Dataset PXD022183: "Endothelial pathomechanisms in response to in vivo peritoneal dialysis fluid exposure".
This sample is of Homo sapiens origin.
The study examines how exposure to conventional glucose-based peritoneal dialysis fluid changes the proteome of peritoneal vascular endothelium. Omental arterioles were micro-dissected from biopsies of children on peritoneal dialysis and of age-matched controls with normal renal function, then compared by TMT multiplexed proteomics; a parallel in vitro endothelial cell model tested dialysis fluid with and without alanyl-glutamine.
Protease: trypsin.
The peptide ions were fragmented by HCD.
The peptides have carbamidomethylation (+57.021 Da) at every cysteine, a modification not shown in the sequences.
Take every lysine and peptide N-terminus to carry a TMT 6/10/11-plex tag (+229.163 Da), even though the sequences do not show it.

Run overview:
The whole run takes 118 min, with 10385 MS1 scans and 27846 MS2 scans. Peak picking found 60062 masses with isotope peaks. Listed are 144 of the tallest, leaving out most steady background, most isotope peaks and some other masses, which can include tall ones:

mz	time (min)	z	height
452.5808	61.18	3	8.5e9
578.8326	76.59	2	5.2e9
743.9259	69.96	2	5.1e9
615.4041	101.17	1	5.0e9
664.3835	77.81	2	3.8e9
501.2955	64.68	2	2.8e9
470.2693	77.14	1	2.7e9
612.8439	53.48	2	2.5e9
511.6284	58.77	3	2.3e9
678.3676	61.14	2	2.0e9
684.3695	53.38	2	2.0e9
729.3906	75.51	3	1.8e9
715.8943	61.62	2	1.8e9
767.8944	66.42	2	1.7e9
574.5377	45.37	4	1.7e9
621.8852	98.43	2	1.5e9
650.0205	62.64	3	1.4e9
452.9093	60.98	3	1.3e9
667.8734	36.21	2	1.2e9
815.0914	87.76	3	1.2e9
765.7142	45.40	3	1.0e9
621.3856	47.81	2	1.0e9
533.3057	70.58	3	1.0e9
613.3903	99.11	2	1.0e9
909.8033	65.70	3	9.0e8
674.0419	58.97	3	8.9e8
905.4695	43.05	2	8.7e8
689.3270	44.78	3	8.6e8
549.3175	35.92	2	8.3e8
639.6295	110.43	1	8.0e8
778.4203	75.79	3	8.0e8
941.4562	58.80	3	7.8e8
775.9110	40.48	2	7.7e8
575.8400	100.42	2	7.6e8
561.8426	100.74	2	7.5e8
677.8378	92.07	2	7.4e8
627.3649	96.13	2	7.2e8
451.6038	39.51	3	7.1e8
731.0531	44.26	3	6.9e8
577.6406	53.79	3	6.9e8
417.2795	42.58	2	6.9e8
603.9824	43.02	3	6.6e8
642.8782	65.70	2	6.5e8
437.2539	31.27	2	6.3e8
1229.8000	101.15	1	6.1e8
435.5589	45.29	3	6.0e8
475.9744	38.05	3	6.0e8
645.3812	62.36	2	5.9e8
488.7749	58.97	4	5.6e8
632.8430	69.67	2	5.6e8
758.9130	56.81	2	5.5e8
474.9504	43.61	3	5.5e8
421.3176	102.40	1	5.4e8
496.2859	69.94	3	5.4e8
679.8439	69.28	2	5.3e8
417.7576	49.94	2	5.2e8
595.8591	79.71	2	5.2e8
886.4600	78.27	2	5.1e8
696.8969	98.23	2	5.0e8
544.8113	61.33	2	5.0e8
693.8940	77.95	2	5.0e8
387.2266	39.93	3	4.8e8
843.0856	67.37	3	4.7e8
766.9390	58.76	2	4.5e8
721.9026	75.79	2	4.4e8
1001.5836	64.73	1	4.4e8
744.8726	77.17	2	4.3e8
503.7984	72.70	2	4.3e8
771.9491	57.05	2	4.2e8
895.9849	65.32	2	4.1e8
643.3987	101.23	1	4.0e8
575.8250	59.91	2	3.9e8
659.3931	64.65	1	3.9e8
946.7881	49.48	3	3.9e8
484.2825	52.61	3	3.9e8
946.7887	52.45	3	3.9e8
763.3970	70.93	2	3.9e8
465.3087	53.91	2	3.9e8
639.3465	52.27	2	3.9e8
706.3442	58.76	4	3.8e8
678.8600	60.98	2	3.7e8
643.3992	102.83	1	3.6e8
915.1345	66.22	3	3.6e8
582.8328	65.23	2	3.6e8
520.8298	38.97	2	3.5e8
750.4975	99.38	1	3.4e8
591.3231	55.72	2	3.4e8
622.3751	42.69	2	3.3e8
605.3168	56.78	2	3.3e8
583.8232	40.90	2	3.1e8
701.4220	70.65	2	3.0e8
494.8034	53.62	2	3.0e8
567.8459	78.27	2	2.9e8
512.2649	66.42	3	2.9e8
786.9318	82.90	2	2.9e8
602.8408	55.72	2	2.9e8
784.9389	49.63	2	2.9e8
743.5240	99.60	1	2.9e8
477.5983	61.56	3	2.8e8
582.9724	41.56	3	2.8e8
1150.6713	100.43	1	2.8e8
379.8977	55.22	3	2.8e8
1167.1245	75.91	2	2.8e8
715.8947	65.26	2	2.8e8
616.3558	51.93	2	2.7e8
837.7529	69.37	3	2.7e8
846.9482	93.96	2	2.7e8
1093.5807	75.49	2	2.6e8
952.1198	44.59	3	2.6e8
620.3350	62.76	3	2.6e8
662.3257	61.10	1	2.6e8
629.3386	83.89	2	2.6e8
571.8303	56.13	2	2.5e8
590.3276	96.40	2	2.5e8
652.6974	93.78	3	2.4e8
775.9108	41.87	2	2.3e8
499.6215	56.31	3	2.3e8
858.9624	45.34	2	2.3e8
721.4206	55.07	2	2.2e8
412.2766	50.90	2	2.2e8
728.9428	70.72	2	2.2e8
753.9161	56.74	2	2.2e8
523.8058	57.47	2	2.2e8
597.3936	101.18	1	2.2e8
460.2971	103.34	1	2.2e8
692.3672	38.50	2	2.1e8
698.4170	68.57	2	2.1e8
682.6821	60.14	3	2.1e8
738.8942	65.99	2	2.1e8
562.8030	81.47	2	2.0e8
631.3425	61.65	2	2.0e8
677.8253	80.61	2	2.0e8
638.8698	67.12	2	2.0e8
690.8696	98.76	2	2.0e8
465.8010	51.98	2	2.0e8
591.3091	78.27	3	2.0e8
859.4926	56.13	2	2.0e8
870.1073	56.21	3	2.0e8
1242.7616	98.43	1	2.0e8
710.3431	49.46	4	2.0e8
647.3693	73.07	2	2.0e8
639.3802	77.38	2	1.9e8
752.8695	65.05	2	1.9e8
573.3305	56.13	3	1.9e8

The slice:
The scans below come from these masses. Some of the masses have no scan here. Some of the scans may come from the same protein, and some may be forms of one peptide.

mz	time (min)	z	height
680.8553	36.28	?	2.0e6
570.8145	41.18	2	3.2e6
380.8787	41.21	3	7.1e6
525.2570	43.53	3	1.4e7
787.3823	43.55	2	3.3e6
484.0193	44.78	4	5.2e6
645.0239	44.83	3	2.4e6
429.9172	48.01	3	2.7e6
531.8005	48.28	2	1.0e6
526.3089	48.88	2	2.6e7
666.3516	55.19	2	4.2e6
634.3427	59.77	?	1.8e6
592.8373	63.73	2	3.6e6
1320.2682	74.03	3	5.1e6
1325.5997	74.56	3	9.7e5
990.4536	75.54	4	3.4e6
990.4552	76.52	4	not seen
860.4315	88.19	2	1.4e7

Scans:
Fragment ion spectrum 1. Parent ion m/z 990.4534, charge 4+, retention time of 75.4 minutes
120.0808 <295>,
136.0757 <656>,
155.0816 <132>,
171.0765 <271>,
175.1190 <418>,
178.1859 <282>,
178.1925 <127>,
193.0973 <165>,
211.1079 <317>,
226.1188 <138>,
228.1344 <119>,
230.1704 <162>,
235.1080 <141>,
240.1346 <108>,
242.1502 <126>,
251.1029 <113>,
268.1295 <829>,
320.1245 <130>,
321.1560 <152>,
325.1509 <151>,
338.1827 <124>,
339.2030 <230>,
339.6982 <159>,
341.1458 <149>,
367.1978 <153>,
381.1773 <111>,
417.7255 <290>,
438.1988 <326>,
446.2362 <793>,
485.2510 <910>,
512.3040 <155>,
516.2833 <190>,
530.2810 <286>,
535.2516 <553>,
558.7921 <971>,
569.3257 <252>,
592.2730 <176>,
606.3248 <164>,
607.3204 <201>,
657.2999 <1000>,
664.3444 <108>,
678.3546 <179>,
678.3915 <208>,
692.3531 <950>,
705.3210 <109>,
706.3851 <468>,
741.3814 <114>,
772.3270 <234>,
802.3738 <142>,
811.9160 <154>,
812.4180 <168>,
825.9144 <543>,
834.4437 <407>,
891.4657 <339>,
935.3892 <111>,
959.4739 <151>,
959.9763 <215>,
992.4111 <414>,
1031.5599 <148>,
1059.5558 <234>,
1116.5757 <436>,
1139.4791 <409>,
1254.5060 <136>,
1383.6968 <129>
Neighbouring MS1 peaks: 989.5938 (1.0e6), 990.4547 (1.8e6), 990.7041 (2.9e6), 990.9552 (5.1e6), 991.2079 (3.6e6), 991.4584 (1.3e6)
Assignments: 657.2999 is y(5); 558.7921 is b(10)++; 692.3531 is b(13)++; 485.2510 is y(3); 268.1295 is internal GPP(ox); 446.2362 is b(7)++; 136.0757 is imm(Y); 535.2516 is internal PP(ox)GPP(ox)G; 825.9144 is b(16)++; 706.3851 is b(5); 1116.5757 is b(10); 175.1190 is y(1); 992.4111 is y(8); 1139.4791 is y(9); 834.4437 is b(6); 891.4657 is b(7); 438.1988 is internal P(ox)GPP(ox)G; 211.1079 is internal PP(ox); 120.0808 is imm(F); 417.7255 is b(6)++; 530.2810 is b(9)++; 171.0765 is internal P(ox)G; 569.3257 is b(4); 772.3270 is y(6); 1059.5558 is b(9); 959.9763 is b(19)++ M+1; 678.3915 is a(5); 607.3204 is b(11)++; 230.1704 is whole tag; 512.3040 is b(3); 367.1978 is internal PP(ox)GV; 321.1560 is y(2)-NH3; 959.4739 is b(19)++; 325.1509 is internal GPP(ox)G; 1031.5599 is a(9); 226.1188 is internal PQ; 1254.5060 is y(10); 155.0816 is internal GP; 320.1245 is internal DFG; 1383.6968 is b(13); 338.1827 is y(2); 381.1773 is internal P(ox)GPP(ox); 935.3892 is y(7)
ID: GPQGHQGPAGPP(ox)GPP(ox)GPP(ox)GPP(ox)GVSGGGYDFGYDGDFYR
Probability correct: 0.70
Next best: something unlisted [0.30]
Source protein: Collagen alpha-2(I) chain (COL1A2, P08123), if the peptide is right

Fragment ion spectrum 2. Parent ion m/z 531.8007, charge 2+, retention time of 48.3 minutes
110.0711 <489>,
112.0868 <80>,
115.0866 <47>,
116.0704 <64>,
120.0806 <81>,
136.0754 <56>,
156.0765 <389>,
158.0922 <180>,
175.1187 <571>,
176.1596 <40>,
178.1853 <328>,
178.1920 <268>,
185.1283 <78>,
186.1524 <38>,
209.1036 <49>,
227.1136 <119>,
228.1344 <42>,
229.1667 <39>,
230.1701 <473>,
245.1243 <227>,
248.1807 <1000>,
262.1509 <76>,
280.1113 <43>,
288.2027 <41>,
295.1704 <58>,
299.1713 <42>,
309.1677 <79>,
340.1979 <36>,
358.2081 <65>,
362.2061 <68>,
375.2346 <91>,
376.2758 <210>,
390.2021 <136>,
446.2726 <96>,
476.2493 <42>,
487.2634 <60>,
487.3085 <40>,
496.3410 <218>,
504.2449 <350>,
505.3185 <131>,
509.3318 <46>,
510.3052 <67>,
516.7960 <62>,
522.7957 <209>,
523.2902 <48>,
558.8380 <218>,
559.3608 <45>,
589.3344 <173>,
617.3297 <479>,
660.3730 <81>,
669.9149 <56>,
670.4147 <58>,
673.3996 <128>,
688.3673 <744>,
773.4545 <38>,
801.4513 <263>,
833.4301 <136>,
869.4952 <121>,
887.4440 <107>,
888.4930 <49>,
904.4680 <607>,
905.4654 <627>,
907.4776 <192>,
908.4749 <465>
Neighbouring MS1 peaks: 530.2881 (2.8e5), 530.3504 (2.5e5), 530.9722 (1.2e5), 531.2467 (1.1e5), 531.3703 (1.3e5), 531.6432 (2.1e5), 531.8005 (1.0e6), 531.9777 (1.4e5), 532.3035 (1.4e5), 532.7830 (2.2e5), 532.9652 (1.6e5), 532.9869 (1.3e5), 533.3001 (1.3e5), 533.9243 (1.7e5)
Assignments: 688.3673 is b(4); 175.1187 is y(1); 617.3297 is b(3); 230.1701 is whole tag; 504.2449 is b(2); 801.4513 is b(5); 245.1243 is y(2)-NH3; 522.7957 is precursor-H2O++; 158.0922 is y(1)-NH3; 589.3344 is a(3); 390.2021 is b(1); 673.3996 is y(6); 446.2726 is y(4); 375.2346 is y(3); 660.3730 is a(4); 112.0868 is imm(R-NH3); 262.1509 is y(2); 362.2061 is a(1); 358.2081 is y(3)-NH3; 888.4930 is b(6); 523.2902 is precursor-NH3++; 559.3608 is y(5); 299.1713 is internal NLA; 476.2493 is a(2); 773.4545 is a(5)
ID: CNLALSR
Probability correct: 0.99
Next best: none
Source protein: Growth arrest-specific protein 1 (GAS1, P54826)

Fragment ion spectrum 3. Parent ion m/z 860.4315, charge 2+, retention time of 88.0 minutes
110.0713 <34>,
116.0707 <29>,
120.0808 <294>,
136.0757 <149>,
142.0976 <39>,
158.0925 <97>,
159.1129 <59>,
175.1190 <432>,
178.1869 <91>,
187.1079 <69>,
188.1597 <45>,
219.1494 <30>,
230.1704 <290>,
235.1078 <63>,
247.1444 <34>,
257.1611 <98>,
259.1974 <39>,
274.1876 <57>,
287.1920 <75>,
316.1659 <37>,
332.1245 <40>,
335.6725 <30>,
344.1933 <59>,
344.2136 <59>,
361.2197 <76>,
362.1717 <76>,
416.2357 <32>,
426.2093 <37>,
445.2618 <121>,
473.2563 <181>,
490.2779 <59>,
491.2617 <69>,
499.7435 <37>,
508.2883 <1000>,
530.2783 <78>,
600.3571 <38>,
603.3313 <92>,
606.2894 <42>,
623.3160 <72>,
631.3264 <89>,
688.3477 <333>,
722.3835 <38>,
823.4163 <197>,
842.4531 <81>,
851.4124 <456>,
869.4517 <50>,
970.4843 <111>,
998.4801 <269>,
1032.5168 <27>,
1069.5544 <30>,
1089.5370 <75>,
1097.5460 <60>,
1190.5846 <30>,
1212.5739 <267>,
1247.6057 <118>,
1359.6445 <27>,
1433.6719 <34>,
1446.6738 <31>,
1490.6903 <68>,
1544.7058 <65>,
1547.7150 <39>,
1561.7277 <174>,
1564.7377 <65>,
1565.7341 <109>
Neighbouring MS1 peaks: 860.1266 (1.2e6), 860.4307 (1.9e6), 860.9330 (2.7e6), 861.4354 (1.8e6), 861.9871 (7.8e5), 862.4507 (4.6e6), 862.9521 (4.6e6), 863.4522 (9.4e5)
Assignments: 508.2883 is y(4); 851.4124 is b(7); 175.1190 is y(1); 688.3477 is b(6); 120.0808 is imm(F); 230.1704 is whole tag; 998.4801 is b(8); 1212.5739 is b(10); 823.4163 is a(7); 473.2563 is b(3); 136.0757 is imm(Y); 445.2618 is a(3); 1247.6057 is y(11); 970.4843 is a(8); 257.1611 is y(2)-NH3; 158.0925 is y(1)-NH3; 603.3313 is a(5); 631.3264 is b(5); 530.2783 is b(4); 361.2197 is y(3); 362.1717 is internal FVD; 1089.5370 is y(9); 287.1920 is b(1); 623.3160 is y(5); 187.1079 is internal SV; 491.2617 is y(4)-NH3; 235.1078 is internal FS; 1097.5460 is b(9); 490.2779 is y(4)-H2O; 344.2136 is b(2); 159.1129 is internal SV-CO; 344.1933 is y(3)-NH3; 274.1876 is y(2); 869.4517 is y(7); 606.2894 is y(5)-NH3; 259.1974 is a(1); 722.3835 is y(6); 1433.6719 is y(13); 247.1444 is internal FV; 1446.6738 is b(12); 219.1494 is internal FV-CO; 1069.5544 is a(9); 1190.5846 is y(10); 1359.6445 is b(11); 1032.5168 is y(8)
ID: GGEGTGYFVDFSVR
Probability correct: 0.99
Next best: none
Source protein: Histidine-rich glycoprotein (HRG, P04196)

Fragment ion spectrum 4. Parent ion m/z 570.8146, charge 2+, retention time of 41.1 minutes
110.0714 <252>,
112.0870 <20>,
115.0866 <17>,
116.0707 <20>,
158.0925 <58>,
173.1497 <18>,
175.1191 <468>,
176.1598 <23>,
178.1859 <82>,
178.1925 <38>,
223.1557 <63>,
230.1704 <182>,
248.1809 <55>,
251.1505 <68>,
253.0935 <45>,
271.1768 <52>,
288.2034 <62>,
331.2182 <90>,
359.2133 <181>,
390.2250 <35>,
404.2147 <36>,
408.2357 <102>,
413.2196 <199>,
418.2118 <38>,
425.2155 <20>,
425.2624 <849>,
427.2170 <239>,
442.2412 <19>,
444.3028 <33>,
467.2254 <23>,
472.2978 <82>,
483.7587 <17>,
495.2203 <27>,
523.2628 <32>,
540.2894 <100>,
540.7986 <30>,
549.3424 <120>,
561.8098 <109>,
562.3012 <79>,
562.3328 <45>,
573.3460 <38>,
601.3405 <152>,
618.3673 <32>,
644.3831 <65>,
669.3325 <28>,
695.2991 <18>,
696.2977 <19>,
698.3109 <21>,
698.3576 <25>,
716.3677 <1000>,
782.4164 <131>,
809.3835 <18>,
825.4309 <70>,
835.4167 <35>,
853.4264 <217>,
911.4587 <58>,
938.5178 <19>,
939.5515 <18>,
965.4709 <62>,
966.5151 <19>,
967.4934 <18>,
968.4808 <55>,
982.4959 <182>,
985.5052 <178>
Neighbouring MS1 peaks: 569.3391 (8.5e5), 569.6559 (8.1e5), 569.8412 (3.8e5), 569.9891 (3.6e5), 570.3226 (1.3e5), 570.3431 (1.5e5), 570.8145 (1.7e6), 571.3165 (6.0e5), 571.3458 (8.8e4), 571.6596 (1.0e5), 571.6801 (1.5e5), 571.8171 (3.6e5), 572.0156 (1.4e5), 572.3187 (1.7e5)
Assignments: 716.3677 is b(4); 425.2624 is y(3); 175.1191 is y(1); 110.0714 is imm(H); 427.2170 is b(5)++; 853.4264 is b(5); 230.1704 is whole tag; 359.2133 is b(1); 601.3405 is b(3); 782.4164 is y(6); 561.8098 is precursor-H2O++; 408.2357 is y(3)-NH3; 540.2894 is y(4); 331.2182 is a(1); 472.2978 is b(2); 562.3012 is precursor-NH3++; 825.4309 is a(5); 251.1505 is internal HI; 223.1557 is internal HI-CO; 288.2034 is y(2); 158.0925 is y(1)-NH3; 271.1768 is y(2)-NH3; 253.0935 is internal DH; 418.2118 is b(5)-H2O++; 573.3460 is a(3); 835.4167 is b(5)-H2O; 444.3028 is a(2); 523.2628 is y(4)-NH3; 669.3325 is y(5); 495.2203 is internal LEDH; 698.3576 is b(4)-H2O; 112.0870 is imm(R-NH3); 966.5151 is b(6); 938.5178 is a(6); 483.7587 is b(6)++
ID: ELEDHIR
Probability correct: 0.99
Next best: none
Source protein: Apolipoprotein L2 (APOL2, Q9BQE5)

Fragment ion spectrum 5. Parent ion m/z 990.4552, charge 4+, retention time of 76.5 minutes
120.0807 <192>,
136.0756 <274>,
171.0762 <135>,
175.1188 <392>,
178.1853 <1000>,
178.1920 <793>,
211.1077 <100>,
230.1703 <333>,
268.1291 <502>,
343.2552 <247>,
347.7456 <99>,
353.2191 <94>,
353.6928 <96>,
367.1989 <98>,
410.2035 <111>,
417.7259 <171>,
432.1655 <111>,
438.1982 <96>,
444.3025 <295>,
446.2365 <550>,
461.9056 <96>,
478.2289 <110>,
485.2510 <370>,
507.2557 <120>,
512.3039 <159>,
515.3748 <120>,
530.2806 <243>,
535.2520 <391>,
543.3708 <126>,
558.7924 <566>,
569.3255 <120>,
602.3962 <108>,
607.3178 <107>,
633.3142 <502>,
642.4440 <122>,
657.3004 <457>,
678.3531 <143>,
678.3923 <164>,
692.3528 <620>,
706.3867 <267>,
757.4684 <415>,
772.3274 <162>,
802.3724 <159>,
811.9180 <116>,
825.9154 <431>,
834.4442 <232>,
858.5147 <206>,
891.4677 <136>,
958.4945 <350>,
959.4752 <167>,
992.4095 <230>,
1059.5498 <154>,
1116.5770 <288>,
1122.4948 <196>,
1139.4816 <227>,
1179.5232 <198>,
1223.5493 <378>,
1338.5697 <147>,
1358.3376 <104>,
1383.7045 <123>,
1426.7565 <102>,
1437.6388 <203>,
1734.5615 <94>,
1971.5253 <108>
Assignments: 692.3528 is b(13)++; 558.7924 is b(10)++; 446.2365 is b(7)++; 268.1291 is internal GPP(ox); 657.3004 is y(5); 825.9154 is b(16)++; 175.1188 is y(1); 535.2520 is internal PP(ox)GPP(ox)G; 485.2510 is y(3); 230.1703 is whole tag; 1116.5770 is b(10); 136.0756 is imm(Y); 706.3867 is b(5); 530.2806 is b(9)++; 834.4442 is b(6); 992.4095 is y(8); 1139.4816 is y(9); 120.0807 is imm(F); 417.7259 is b(6)++; 959.4752 is b(19)++; 678.3923 is a(5); 772.3274 is y(6); 512.3039 is b(3); 1059.5498 is b(9); 891.4677 is b(7); 171.0762 is internal P(ox)G; 1383.7045 is b(13); 569.3255 is b(4); 478.2289 is internal PP(ox)GPP(ox); 607.3178 is b(11)++; 211.1077 is internal PP(ox); 367.1989 is internal P(ox)PGV; 438.1982 is internal P(ox)GPP(ox)G; 353.6928 is b(5)++
ID: GPQGHQGPAGPP(ox)GPP(ox)GP(ox)PGP(ox)PGVSGGGYDFGYDGDFYR
Probability correct: 0.10
Next best: GPQGHQGPAGPP(ox)GP(ox)PGPP(ox)GP(ox)PGVSGGGYDFGYDGDFYR [0.10]; GPQGHQGPAGPP(ox)GP(ox)PGP(ox)PGPP(ox)GVSGGGYDFGYDGDFYR [0.10]; something unlisted [0.70]
Localization is not certain.
Source protein: Collagen alpha-2(I) chain (COL1A2, P08123), if the peptide is right

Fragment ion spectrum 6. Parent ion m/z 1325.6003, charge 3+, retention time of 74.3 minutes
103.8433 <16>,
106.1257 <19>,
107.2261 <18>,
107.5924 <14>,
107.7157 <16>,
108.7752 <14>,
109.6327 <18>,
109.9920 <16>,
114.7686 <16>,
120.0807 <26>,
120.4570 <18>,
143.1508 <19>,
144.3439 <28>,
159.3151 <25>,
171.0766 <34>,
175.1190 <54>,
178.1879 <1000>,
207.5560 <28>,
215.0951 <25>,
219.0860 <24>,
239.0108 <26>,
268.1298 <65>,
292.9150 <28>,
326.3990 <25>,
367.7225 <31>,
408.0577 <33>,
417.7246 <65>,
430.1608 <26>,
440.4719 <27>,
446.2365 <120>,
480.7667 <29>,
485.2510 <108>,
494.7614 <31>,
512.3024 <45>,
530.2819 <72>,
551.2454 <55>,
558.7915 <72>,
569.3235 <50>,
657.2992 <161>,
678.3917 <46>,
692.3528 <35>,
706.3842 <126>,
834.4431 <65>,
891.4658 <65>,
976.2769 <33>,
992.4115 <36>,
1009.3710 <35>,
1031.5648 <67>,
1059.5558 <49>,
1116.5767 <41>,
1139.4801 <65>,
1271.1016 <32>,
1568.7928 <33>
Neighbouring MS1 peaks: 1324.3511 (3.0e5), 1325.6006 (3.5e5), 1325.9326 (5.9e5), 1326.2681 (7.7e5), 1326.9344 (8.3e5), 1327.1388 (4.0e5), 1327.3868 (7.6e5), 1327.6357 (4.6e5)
Assignments: 657.2992 is y(5); 706.3842 is b(5); 446.2365 is b(7)++; 485.2510 is y(3); 530.2819 is b(9)++; 558.7915 is b(10)++; 1031.5648 is a(9); 891.4658 is b(7); 268.1298 is internal GPP(ox); 417.7246 is b(6)++; 834.4431 is b(6); 1139.4801 is y(9); 551.2454 is internal PP(ox)GP(ox)P(ox)G; 175.1190 is y(1); 569.3235 is b(4); 1059.5558 is b(9); 678.3917 is a(5); 512.3024 is b(3); 1116.5767 is b(10); 992.4115 is y(8); 692.3528 is b(13)++; 171.0766 is internal P(ox)G; 1271.1016 is b(27)-NH3++; 494.7614 is b(8)++; 120.0807 is imm(F)
ID: GPQGHQGPAGPP(ox)GP(ox)P(ox)GP(ox)P(ox)GPPGVSGGGYDFGYDGDFYR
Probability correct: 0.10
Next best: GPQGHQGPAGP(ox)PGP(ox)P(ox)GPP(ox)GPP(ox)GVSGGGYDFGYDGDFYR [0.10]; GPQGHQGPAGP(ox)PGPP(ox)GP(ox)P(ox)GPP(ox)GVSGGGYDFGYDGDFYR [0.10]; something unlisted [0.70]
Localization is not certain.
Source protein: Collagen alpha-2(I) chain (COL1A2, P08123), if the peptide is right

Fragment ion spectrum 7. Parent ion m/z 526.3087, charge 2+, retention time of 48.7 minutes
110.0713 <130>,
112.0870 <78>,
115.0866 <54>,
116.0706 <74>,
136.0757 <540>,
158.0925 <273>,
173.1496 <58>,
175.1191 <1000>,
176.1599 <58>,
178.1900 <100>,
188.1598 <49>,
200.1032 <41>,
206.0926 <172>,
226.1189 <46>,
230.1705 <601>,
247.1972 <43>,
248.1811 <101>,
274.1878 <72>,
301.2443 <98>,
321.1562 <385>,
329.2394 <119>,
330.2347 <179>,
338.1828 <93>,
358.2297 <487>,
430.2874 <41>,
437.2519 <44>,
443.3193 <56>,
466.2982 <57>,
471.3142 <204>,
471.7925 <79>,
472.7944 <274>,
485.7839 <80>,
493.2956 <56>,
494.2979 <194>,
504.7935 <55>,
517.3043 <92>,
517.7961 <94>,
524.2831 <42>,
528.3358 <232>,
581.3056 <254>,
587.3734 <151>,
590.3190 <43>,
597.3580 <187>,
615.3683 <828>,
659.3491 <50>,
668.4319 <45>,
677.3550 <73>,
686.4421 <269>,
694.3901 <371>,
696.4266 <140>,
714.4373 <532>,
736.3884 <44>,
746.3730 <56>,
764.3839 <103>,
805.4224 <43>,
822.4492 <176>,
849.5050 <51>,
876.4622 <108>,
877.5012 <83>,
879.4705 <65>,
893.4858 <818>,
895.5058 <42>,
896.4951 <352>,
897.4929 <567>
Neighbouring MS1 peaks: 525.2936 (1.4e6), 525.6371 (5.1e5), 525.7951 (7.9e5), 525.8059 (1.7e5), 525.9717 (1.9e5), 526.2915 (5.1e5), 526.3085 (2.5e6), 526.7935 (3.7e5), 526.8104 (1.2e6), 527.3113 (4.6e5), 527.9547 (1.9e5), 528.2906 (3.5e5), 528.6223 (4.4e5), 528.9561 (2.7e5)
Assignments: 175.1191 is y(1); 615.3683 is b(4); 230.1705 is whole tag; 136.0757 is imm(Y); 714.4373 is b(5); 358.2297 is b(1); 321.1562 is y(2)-NH3; 694.3901 is y(6); 158.0925 is y(1)-NH3; 686.4421 is a(5); 581.3056 is y(5); 528.3358 is b(3); 471.3142 is b(2); 597.3580 is b(4)-H2O; 330.2347 is a(1); 587.3734 is a(4); 696.4266 is b(5)-H2O; 517.7961 is precursor-NH3++; 338.1828 is y(2); 517.3043 is precursor-H2O++; 877.5012 is b(6); 112.0870 is imm(R-NH3); 443.3193 is a(2); 849.5050 is a(6); 437.2519 is y(3); 524.2831 is y(4)
ID: QIGSVYR
Probability correct: 0.99
Next best: none
Source protein: Histidine-rich glycoprotein (HRG, P04196)

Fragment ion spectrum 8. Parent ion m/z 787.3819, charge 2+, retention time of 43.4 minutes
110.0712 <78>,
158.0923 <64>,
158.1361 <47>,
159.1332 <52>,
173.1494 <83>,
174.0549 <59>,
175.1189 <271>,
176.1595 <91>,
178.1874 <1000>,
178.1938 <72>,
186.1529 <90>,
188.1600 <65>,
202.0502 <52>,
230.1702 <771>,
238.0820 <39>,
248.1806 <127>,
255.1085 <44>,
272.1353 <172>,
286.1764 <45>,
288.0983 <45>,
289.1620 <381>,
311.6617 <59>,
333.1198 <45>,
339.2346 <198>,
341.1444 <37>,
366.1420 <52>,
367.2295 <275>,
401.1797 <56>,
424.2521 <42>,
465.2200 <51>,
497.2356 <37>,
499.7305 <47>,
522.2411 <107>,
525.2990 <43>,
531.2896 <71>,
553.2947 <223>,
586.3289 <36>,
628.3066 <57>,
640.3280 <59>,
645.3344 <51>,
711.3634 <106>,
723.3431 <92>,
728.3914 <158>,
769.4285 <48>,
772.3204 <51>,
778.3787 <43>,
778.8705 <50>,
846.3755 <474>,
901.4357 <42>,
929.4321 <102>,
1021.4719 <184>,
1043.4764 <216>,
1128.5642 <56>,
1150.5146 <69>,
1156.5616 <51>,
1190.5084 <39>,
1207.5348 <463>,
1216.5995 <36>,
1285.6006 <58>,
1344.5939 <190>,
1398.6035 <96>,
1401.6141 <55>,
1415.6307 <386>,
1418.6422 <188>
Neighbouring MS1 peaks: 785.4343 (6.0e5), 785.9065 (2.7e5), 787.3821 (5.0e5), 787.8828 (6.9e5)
Assignments: 230.1702 is whole tag; 846.3755 is y(6)-NH3; 1207.5348 is y(10); 289.1620 is y(2); 367.2295 is b(1); 175.1189 is y(1); 553.2947 is b(3); 1043.4764 is b(7); 339.2346 is a(1); 1021.4719 is y(8); 272.1353 is y(2)-NH3; 522.2411 is b(7)++; 711.3634 is b(5); 929.4321 is b(6); 110.0712 is imm(H); 531.2896 is y(4); 1150.5146 is y(9); 158.0923 is y(1)-NH3; 640.3280 is b(4); 1285.6006 is b(9); 628.3066 is y(5)-NH3; 401.1797 is y(3)-NH3; 1128.5642 is a(8); 465.2200 is b(6)++; 645.3344 is y(5); 1156.5616 is b(8); 778.8705 is precursor-NH3++; 333.1198 is internal W(diox)N; 778.3787 is precursor-H2O++; 525.2990 is a(3); 424.2521 is b(2); 901.4357 is a(6); 1190.5084 is y(10)-NH3
ID: HGESAW(diox)NLENR
Probability correct: 0.90
Next best: none
Source protein: Phosphoglycerate mutase 1 (PGAM1, P18669)

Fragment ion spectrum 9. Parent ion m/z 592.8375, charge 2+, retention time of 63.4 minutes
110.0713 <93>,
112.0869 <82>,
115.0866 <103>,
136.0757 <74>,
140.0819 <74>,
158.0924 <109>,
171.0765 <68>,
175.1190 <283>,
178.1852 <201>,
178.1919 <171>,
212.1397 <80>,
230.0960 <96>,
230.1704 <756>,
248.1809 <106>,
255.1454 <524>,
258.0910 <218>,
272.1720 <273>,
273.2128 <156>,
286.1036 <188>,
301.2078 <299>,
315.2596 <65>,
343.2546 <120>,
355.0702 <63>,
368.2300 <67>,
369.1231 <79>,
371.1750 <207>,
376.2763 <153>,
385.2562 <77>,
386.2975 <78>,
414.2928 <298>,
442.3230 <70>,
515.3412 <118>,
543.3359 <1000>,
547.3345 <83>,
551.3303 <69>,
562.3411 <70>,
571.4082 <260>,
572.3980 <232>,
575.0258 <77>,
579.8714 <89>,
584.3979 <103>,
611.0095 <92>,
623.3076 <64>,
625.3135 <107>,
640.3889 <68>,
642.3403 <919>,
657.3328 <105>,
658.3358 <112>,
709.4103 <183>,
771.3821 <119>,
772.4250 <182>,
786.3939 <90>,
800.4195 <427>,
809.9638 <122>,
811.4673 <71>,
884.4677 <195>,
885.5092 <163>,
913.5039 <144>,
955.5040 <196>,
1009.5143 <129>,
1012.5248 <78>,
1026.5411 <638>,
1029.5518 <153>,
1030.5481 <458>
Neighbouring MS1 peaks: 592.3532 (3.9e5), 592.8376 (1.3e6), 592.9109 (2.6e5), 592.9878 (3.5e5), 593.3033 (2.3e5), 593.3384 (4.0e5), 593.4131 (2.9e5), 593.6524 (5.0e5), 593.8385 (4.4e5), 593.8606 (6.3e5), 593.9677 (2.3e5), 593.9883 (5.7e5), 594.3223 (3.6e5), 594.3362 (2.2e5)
Assignments: 543.3359 is b(3); 642.3403 is y(5); 230.1704 is whole tag; 255.1454 is y(2)-NH3; 800.4195 is b(5); 301.2078 is b(1); 414.2928 is b(2); 175.1190 is y(1); 272.1720 is y(2); 258.0910 is internal PC; 371.1750 is internal PCL; 884.4677 is y(7); 772.4250 is a(5); 885.5092 is a(6); 273.2128 is a(1); 913.5039 is b(6); 771.3821 is y(6); 515.3412 is a(3); 158.0924 is y(1)-NH3; 625.3135 is y(5)-NH3; 230.0960 is internal PC-CO; 112.0869 is imm(R-NH3); 386.2975 is a(2); 385.2562 is y(3); 640.3889 is b(4); 368.2300 is y(3)-NH3
ID: AIEPCLPR
Probability correct: 0.99
Next best: none
Source protein: Growth arrest-specific protein 1 (GAS1, P54826)

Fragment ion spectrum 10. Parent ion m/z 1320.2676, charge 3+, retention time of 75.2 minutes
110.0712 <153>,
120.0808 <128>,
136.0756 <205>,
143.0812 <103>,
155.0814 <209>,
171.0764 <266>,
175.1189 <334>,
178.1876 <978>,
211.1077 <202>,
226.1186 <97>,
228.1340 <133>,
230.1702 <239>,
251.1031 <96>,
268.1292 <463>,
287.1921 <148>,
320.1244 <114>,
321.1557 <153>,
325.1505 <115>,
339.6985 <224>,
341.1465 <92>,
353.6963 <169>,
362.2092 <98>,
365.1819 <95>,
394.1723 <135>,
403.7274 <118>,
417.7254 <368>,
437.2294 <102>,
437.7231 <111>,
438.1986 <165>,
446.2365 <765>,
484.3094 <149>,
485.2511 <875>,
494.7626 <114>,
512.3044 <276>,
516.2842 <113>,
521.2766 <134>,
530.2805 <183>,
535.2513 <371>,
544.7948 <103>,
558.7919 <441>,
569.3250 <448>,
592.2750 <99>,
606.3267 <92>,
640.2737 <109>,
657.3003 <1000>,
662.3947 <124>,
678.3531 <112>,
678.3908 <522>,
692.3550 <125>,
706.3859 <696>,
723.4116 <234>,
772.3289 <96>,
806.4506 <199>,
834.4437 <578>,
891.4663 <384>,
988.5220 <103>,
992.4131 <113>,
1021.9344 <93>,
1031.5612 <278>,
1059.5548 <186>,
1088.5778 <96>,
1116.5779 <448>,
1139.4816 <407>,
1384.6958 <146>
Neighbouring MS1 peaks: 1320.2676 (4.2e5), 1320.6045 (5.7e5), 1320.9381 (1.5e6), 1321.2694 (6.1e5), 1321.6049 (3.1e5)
Assignments: 657.3003 is y(5); 485.2511 is y(3); 446.2365 is b(7)++; 706.3859 is b(5); 834.4437 is b(6); 678.3908 is a(5); 268.1292 is internal GPP(ox); 1116.5779 is b(10); 569.3250 is b(4); 558.7919 is b(10)++; 1139.4816 is y(9); 891.4663 is b(7); 535.2513 is internal PP(ox)GPP(ox)G; 417.7254 is b(6)++; 175.1189 is y(1); 1031.5612 is a(9); 512.3044 is b(3); 171.0764 is internal P(ox)G; 230.1702 is whole tag; 155.0814 is internal GP; 136.0756 is imm(Y); 211.1077 is internal PP(ox); 806.4506 is a(6); 1059.5548 is b(9); 530.2805 is b(9)++; 353.6963 is b(5)++; 438.1986 is internal P(ox)GPP(ox)G; 110.0712 is imm(H); 321.1557 is y(2)-NH3; 484.3094 is a(3); 287.1921 is b(1); 521.2766 is b(9)-H2O++; 120.0808 is imm(F); 692.3550 is b(13)++; 325.1505 is internal GPP(ox)G; 494.7626 is b(8)++; 320.1244 is internal DFG; 992.4131 is y(8); 437.7231 is b(7)-NH3++; 640.2737 is y(5)-NH3; 988.5220 is b(8); 143.0812 is internal P(ox)G-CO; 437.2294 is b(7)-H2O++; 226.1186 is internal PQ; 772.3289 is y(6); 1088.5778 is a(10); 365.1819 is internal PP(ox)GP
ID: GPQGHQGPAGPP(ox)GPP(ox)GPP(ox)GPP(ox)GVSGGGYDFGYDGDFYR
Probability correct: 0.30
Next best: something unlisted [0.70]
Source protein: Collagen alpha-2(I) chain (COL1A2, P08123), if the peptide is right

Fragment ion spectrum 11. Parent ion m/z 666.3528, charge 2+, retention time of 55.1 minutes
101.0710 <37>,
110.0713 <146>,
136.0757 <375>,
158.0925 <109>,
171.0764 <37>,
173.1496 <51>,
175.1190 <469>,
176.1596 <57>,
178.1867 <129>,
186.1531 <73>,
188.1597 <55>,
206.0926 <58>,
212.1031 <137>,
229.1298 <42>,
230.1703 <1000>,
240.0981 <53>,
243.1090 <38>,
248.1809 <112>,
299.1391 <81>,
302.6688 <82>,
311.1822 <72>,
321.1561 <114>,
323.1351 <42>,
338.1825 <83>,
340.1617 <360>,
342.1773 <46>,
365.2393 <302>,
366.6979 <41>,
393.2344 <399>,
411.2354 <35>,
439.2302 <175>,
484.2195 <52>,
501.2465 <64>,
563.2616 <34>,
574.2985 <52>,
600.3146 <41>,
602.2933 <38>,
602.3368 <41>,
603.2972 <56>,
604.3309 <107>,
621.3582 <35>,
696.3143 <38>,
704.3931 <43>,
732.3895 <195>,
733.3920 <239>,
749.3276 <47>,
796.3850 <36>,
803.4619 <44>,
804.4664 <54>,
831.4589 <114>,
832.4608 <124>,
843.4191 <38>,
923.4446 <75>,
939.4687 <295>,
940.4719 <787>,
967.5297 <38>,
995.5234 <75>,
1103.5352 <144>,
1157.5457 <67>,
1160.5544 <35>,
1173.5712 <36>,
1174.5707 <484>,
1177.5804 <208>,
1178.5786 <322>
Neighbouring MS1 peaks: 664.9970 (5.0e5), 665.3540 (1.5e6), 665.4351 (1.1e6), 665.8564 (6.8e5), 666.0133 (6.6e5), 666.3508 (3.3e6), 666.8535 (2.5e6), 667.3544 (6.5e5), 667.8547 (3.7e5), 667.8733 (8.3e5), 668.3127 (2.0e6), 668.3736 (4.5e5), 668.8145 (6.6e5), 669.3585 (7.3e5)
Assignments: 230.1703 is whole tag; 175.1190 is y(1); 393.2344 is b(1); 136.0757 is imm(Y); 340.1617 is internal PNQ; 365.2393 is a(1); 939.4687 is y(7); 732.3895 is b(4); 439.2302 is internal PNQV; 831.4589 is b(5); 321.1561 is y(2)-NH3; 158.0925 is y(1)-NH3; 604.3309 is b(3); 338.1825 is y(2); 501.2465 is y(3); 484.2195 is y(3)-NH3; 342.1773 is internal NQV; 803.4619 is a(5); 704.3931 is a(4); 600.3146 is y(4); 602.2933 is internal PNQVY; 101.0710 is imm(Q)
ID: YPNQVYYR
Probability correct: 0.99
Next best: none
Source protein: Major prion protein (PRNP, P04156)

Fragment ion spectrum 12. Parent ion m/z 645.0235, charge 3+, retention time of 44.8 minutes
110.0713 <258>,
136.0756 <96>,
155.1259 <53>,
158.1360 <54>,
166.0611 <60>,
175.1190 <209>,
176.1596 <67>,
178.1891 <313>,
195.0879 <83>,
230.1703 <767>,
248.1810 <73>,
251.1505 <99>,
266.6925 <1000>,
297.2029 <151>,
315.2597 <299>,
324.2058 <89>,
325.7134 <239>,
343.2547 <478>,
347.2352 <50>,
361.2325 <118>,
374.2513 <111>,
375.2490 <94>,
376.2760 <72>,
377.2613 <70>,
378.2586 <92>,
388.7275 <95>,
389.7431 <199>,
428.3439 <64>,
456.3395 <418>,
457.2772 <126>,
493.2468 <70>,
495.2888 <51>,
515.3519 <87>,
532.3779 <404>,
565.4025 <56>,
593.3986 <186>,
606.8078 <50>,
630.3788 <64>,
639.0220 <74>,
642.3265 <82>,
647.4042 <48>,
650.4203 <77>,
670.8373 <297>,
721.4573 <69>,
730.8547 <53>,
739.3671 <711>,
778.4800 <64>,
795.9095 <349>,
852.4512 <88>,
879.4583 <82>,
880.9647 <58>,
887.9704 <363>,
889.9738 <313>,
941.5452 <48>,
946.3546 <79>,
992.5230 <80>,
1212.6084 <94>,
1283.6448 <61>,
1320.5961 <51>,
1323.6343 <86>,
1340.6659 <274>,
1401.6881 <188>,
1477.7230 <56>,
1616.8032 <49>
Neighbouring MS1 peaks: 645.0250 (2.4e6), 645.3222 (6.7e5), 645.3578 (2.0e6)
Assignments: 266.6925 is y(2)++; 230.1703 is whole tag; 739.3671 is y(11)++; 343.2547 is b(1); 456.3395 is b(2); 532.3779 is y(2); 795.9095 is y(12)++; 315.2597 is a(1); 670.8373 is y(10)++; 1340.6659 is y(10); 110.0713 is imm(H); 325.7134 is b(4)++; 175.1190 is y(1); 389.7431 is b(6)++; 1401.6881 is b(11); 593.3986 is b(3); 297.2029 is b(3)++; 361.2325 is b(5)++; 251.1505 is internal IH; 136.0756 is imm(Y); 388.7275 is y(4)++; 1212.6084 is y(8); 324.2058 is y(3)++; 515.3519 is y(2)-NH3; 1323.6343 is y(10)-NH3; 195.0879 is internal HG; 642.3265 is y(9)++; 992.5230 is y(6); 650.4203 is b(4); 639.0220 is precursor-H2O+++; 493.2468 is y(11)+++; 721.4573 is b(5); 778.4800 is b(6); 630.3788 is y(3)-NH3; 428.3439 is a(2); 1283.6448 is y(9); 565.4025 is a(3); 1477.7230 is y(11); 730.8547 is y(11)-NH3++; 606.8078 is y(8)++; 941.5452 is b(7); 647.4042 is y(3)
ID: IIHGAGYSEEDKR
Probability correct: 0.99
Next best: none
Source protein: Guanine nucleotide-binding protein subunit alpha-11 (GNA11, P29992)

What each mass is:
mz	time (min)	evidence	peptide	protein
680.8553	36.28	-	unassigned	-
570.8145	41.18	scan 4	ELEDHIR	APOL2
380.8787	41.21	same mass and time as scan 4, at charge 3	ELEDHIR	APOL2
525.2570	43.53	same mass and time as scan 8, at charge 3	HGESAW(diox)NLENR	PGAM1
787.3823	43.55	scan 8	HGESAW(diox)NLENR	PGAM1
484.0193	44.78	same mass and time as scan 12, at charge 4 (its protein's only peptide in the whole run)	IIHGAGYSEEDKR	GNA11 (rests on one peptide)
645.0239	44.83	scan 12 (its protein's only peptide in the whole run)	IIHGAGYSEEDKR	GNA11 (rests on one peptide)
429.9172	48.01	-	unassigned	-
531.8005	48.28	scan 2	CNLALSR	GAS1
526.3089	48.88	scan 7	QIGSVYR	HRG
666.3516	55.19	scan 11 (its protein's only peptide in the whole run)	YPNQVYYR	PRNP (rests on one peptide)
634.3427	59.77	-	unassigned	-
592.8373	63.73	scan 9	AIEPCLPR	GAS1
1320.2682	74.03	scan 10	GPQGHQGPAGPP(ox)GPP(ox)GPP(ox)GPP(ox)GVSGGGYDFGYDGDFYR (only a guess)	COL1A2, if the peptide is right
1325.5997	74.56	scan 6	GPQGHQGPAGPP(ox)GP(ox)P(ox)GP(ox)P(ox)GPPGVSGGGYDFGYDGDFYR (only a guess)	COL1A2, if the peptide is right
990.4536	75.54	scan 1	GPQGHQGPAGPP(ox)GPP(ox)GPP(ox)GPP(ox)GVSGGGYDFGYDGDFYR (uncertain)	COL1A2, if the peptide is right
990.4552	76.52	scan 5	GPQGHQGPAGPP(ox)GPP(ox)GP(ox)PGP(ox)PGVSGGGYDFGYDGDFYR (only a guess)	COL1A2, if the peptide is right
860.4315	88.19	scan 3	GGEGTGYFVDFSVR	HRG

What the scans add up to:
- Scans 2 and 9: 2 peptides of Growth arrest-specific protein 1 (GAS1, P54826). These scans cover residues 142-149 and 179-185 of its 345 residues.
- Scans 3 and 7: 2 peptides of Histidine-rich glycoprotein (HRG, P04196). These scans cover residues 188-201 and 454-460 of its 525 residues.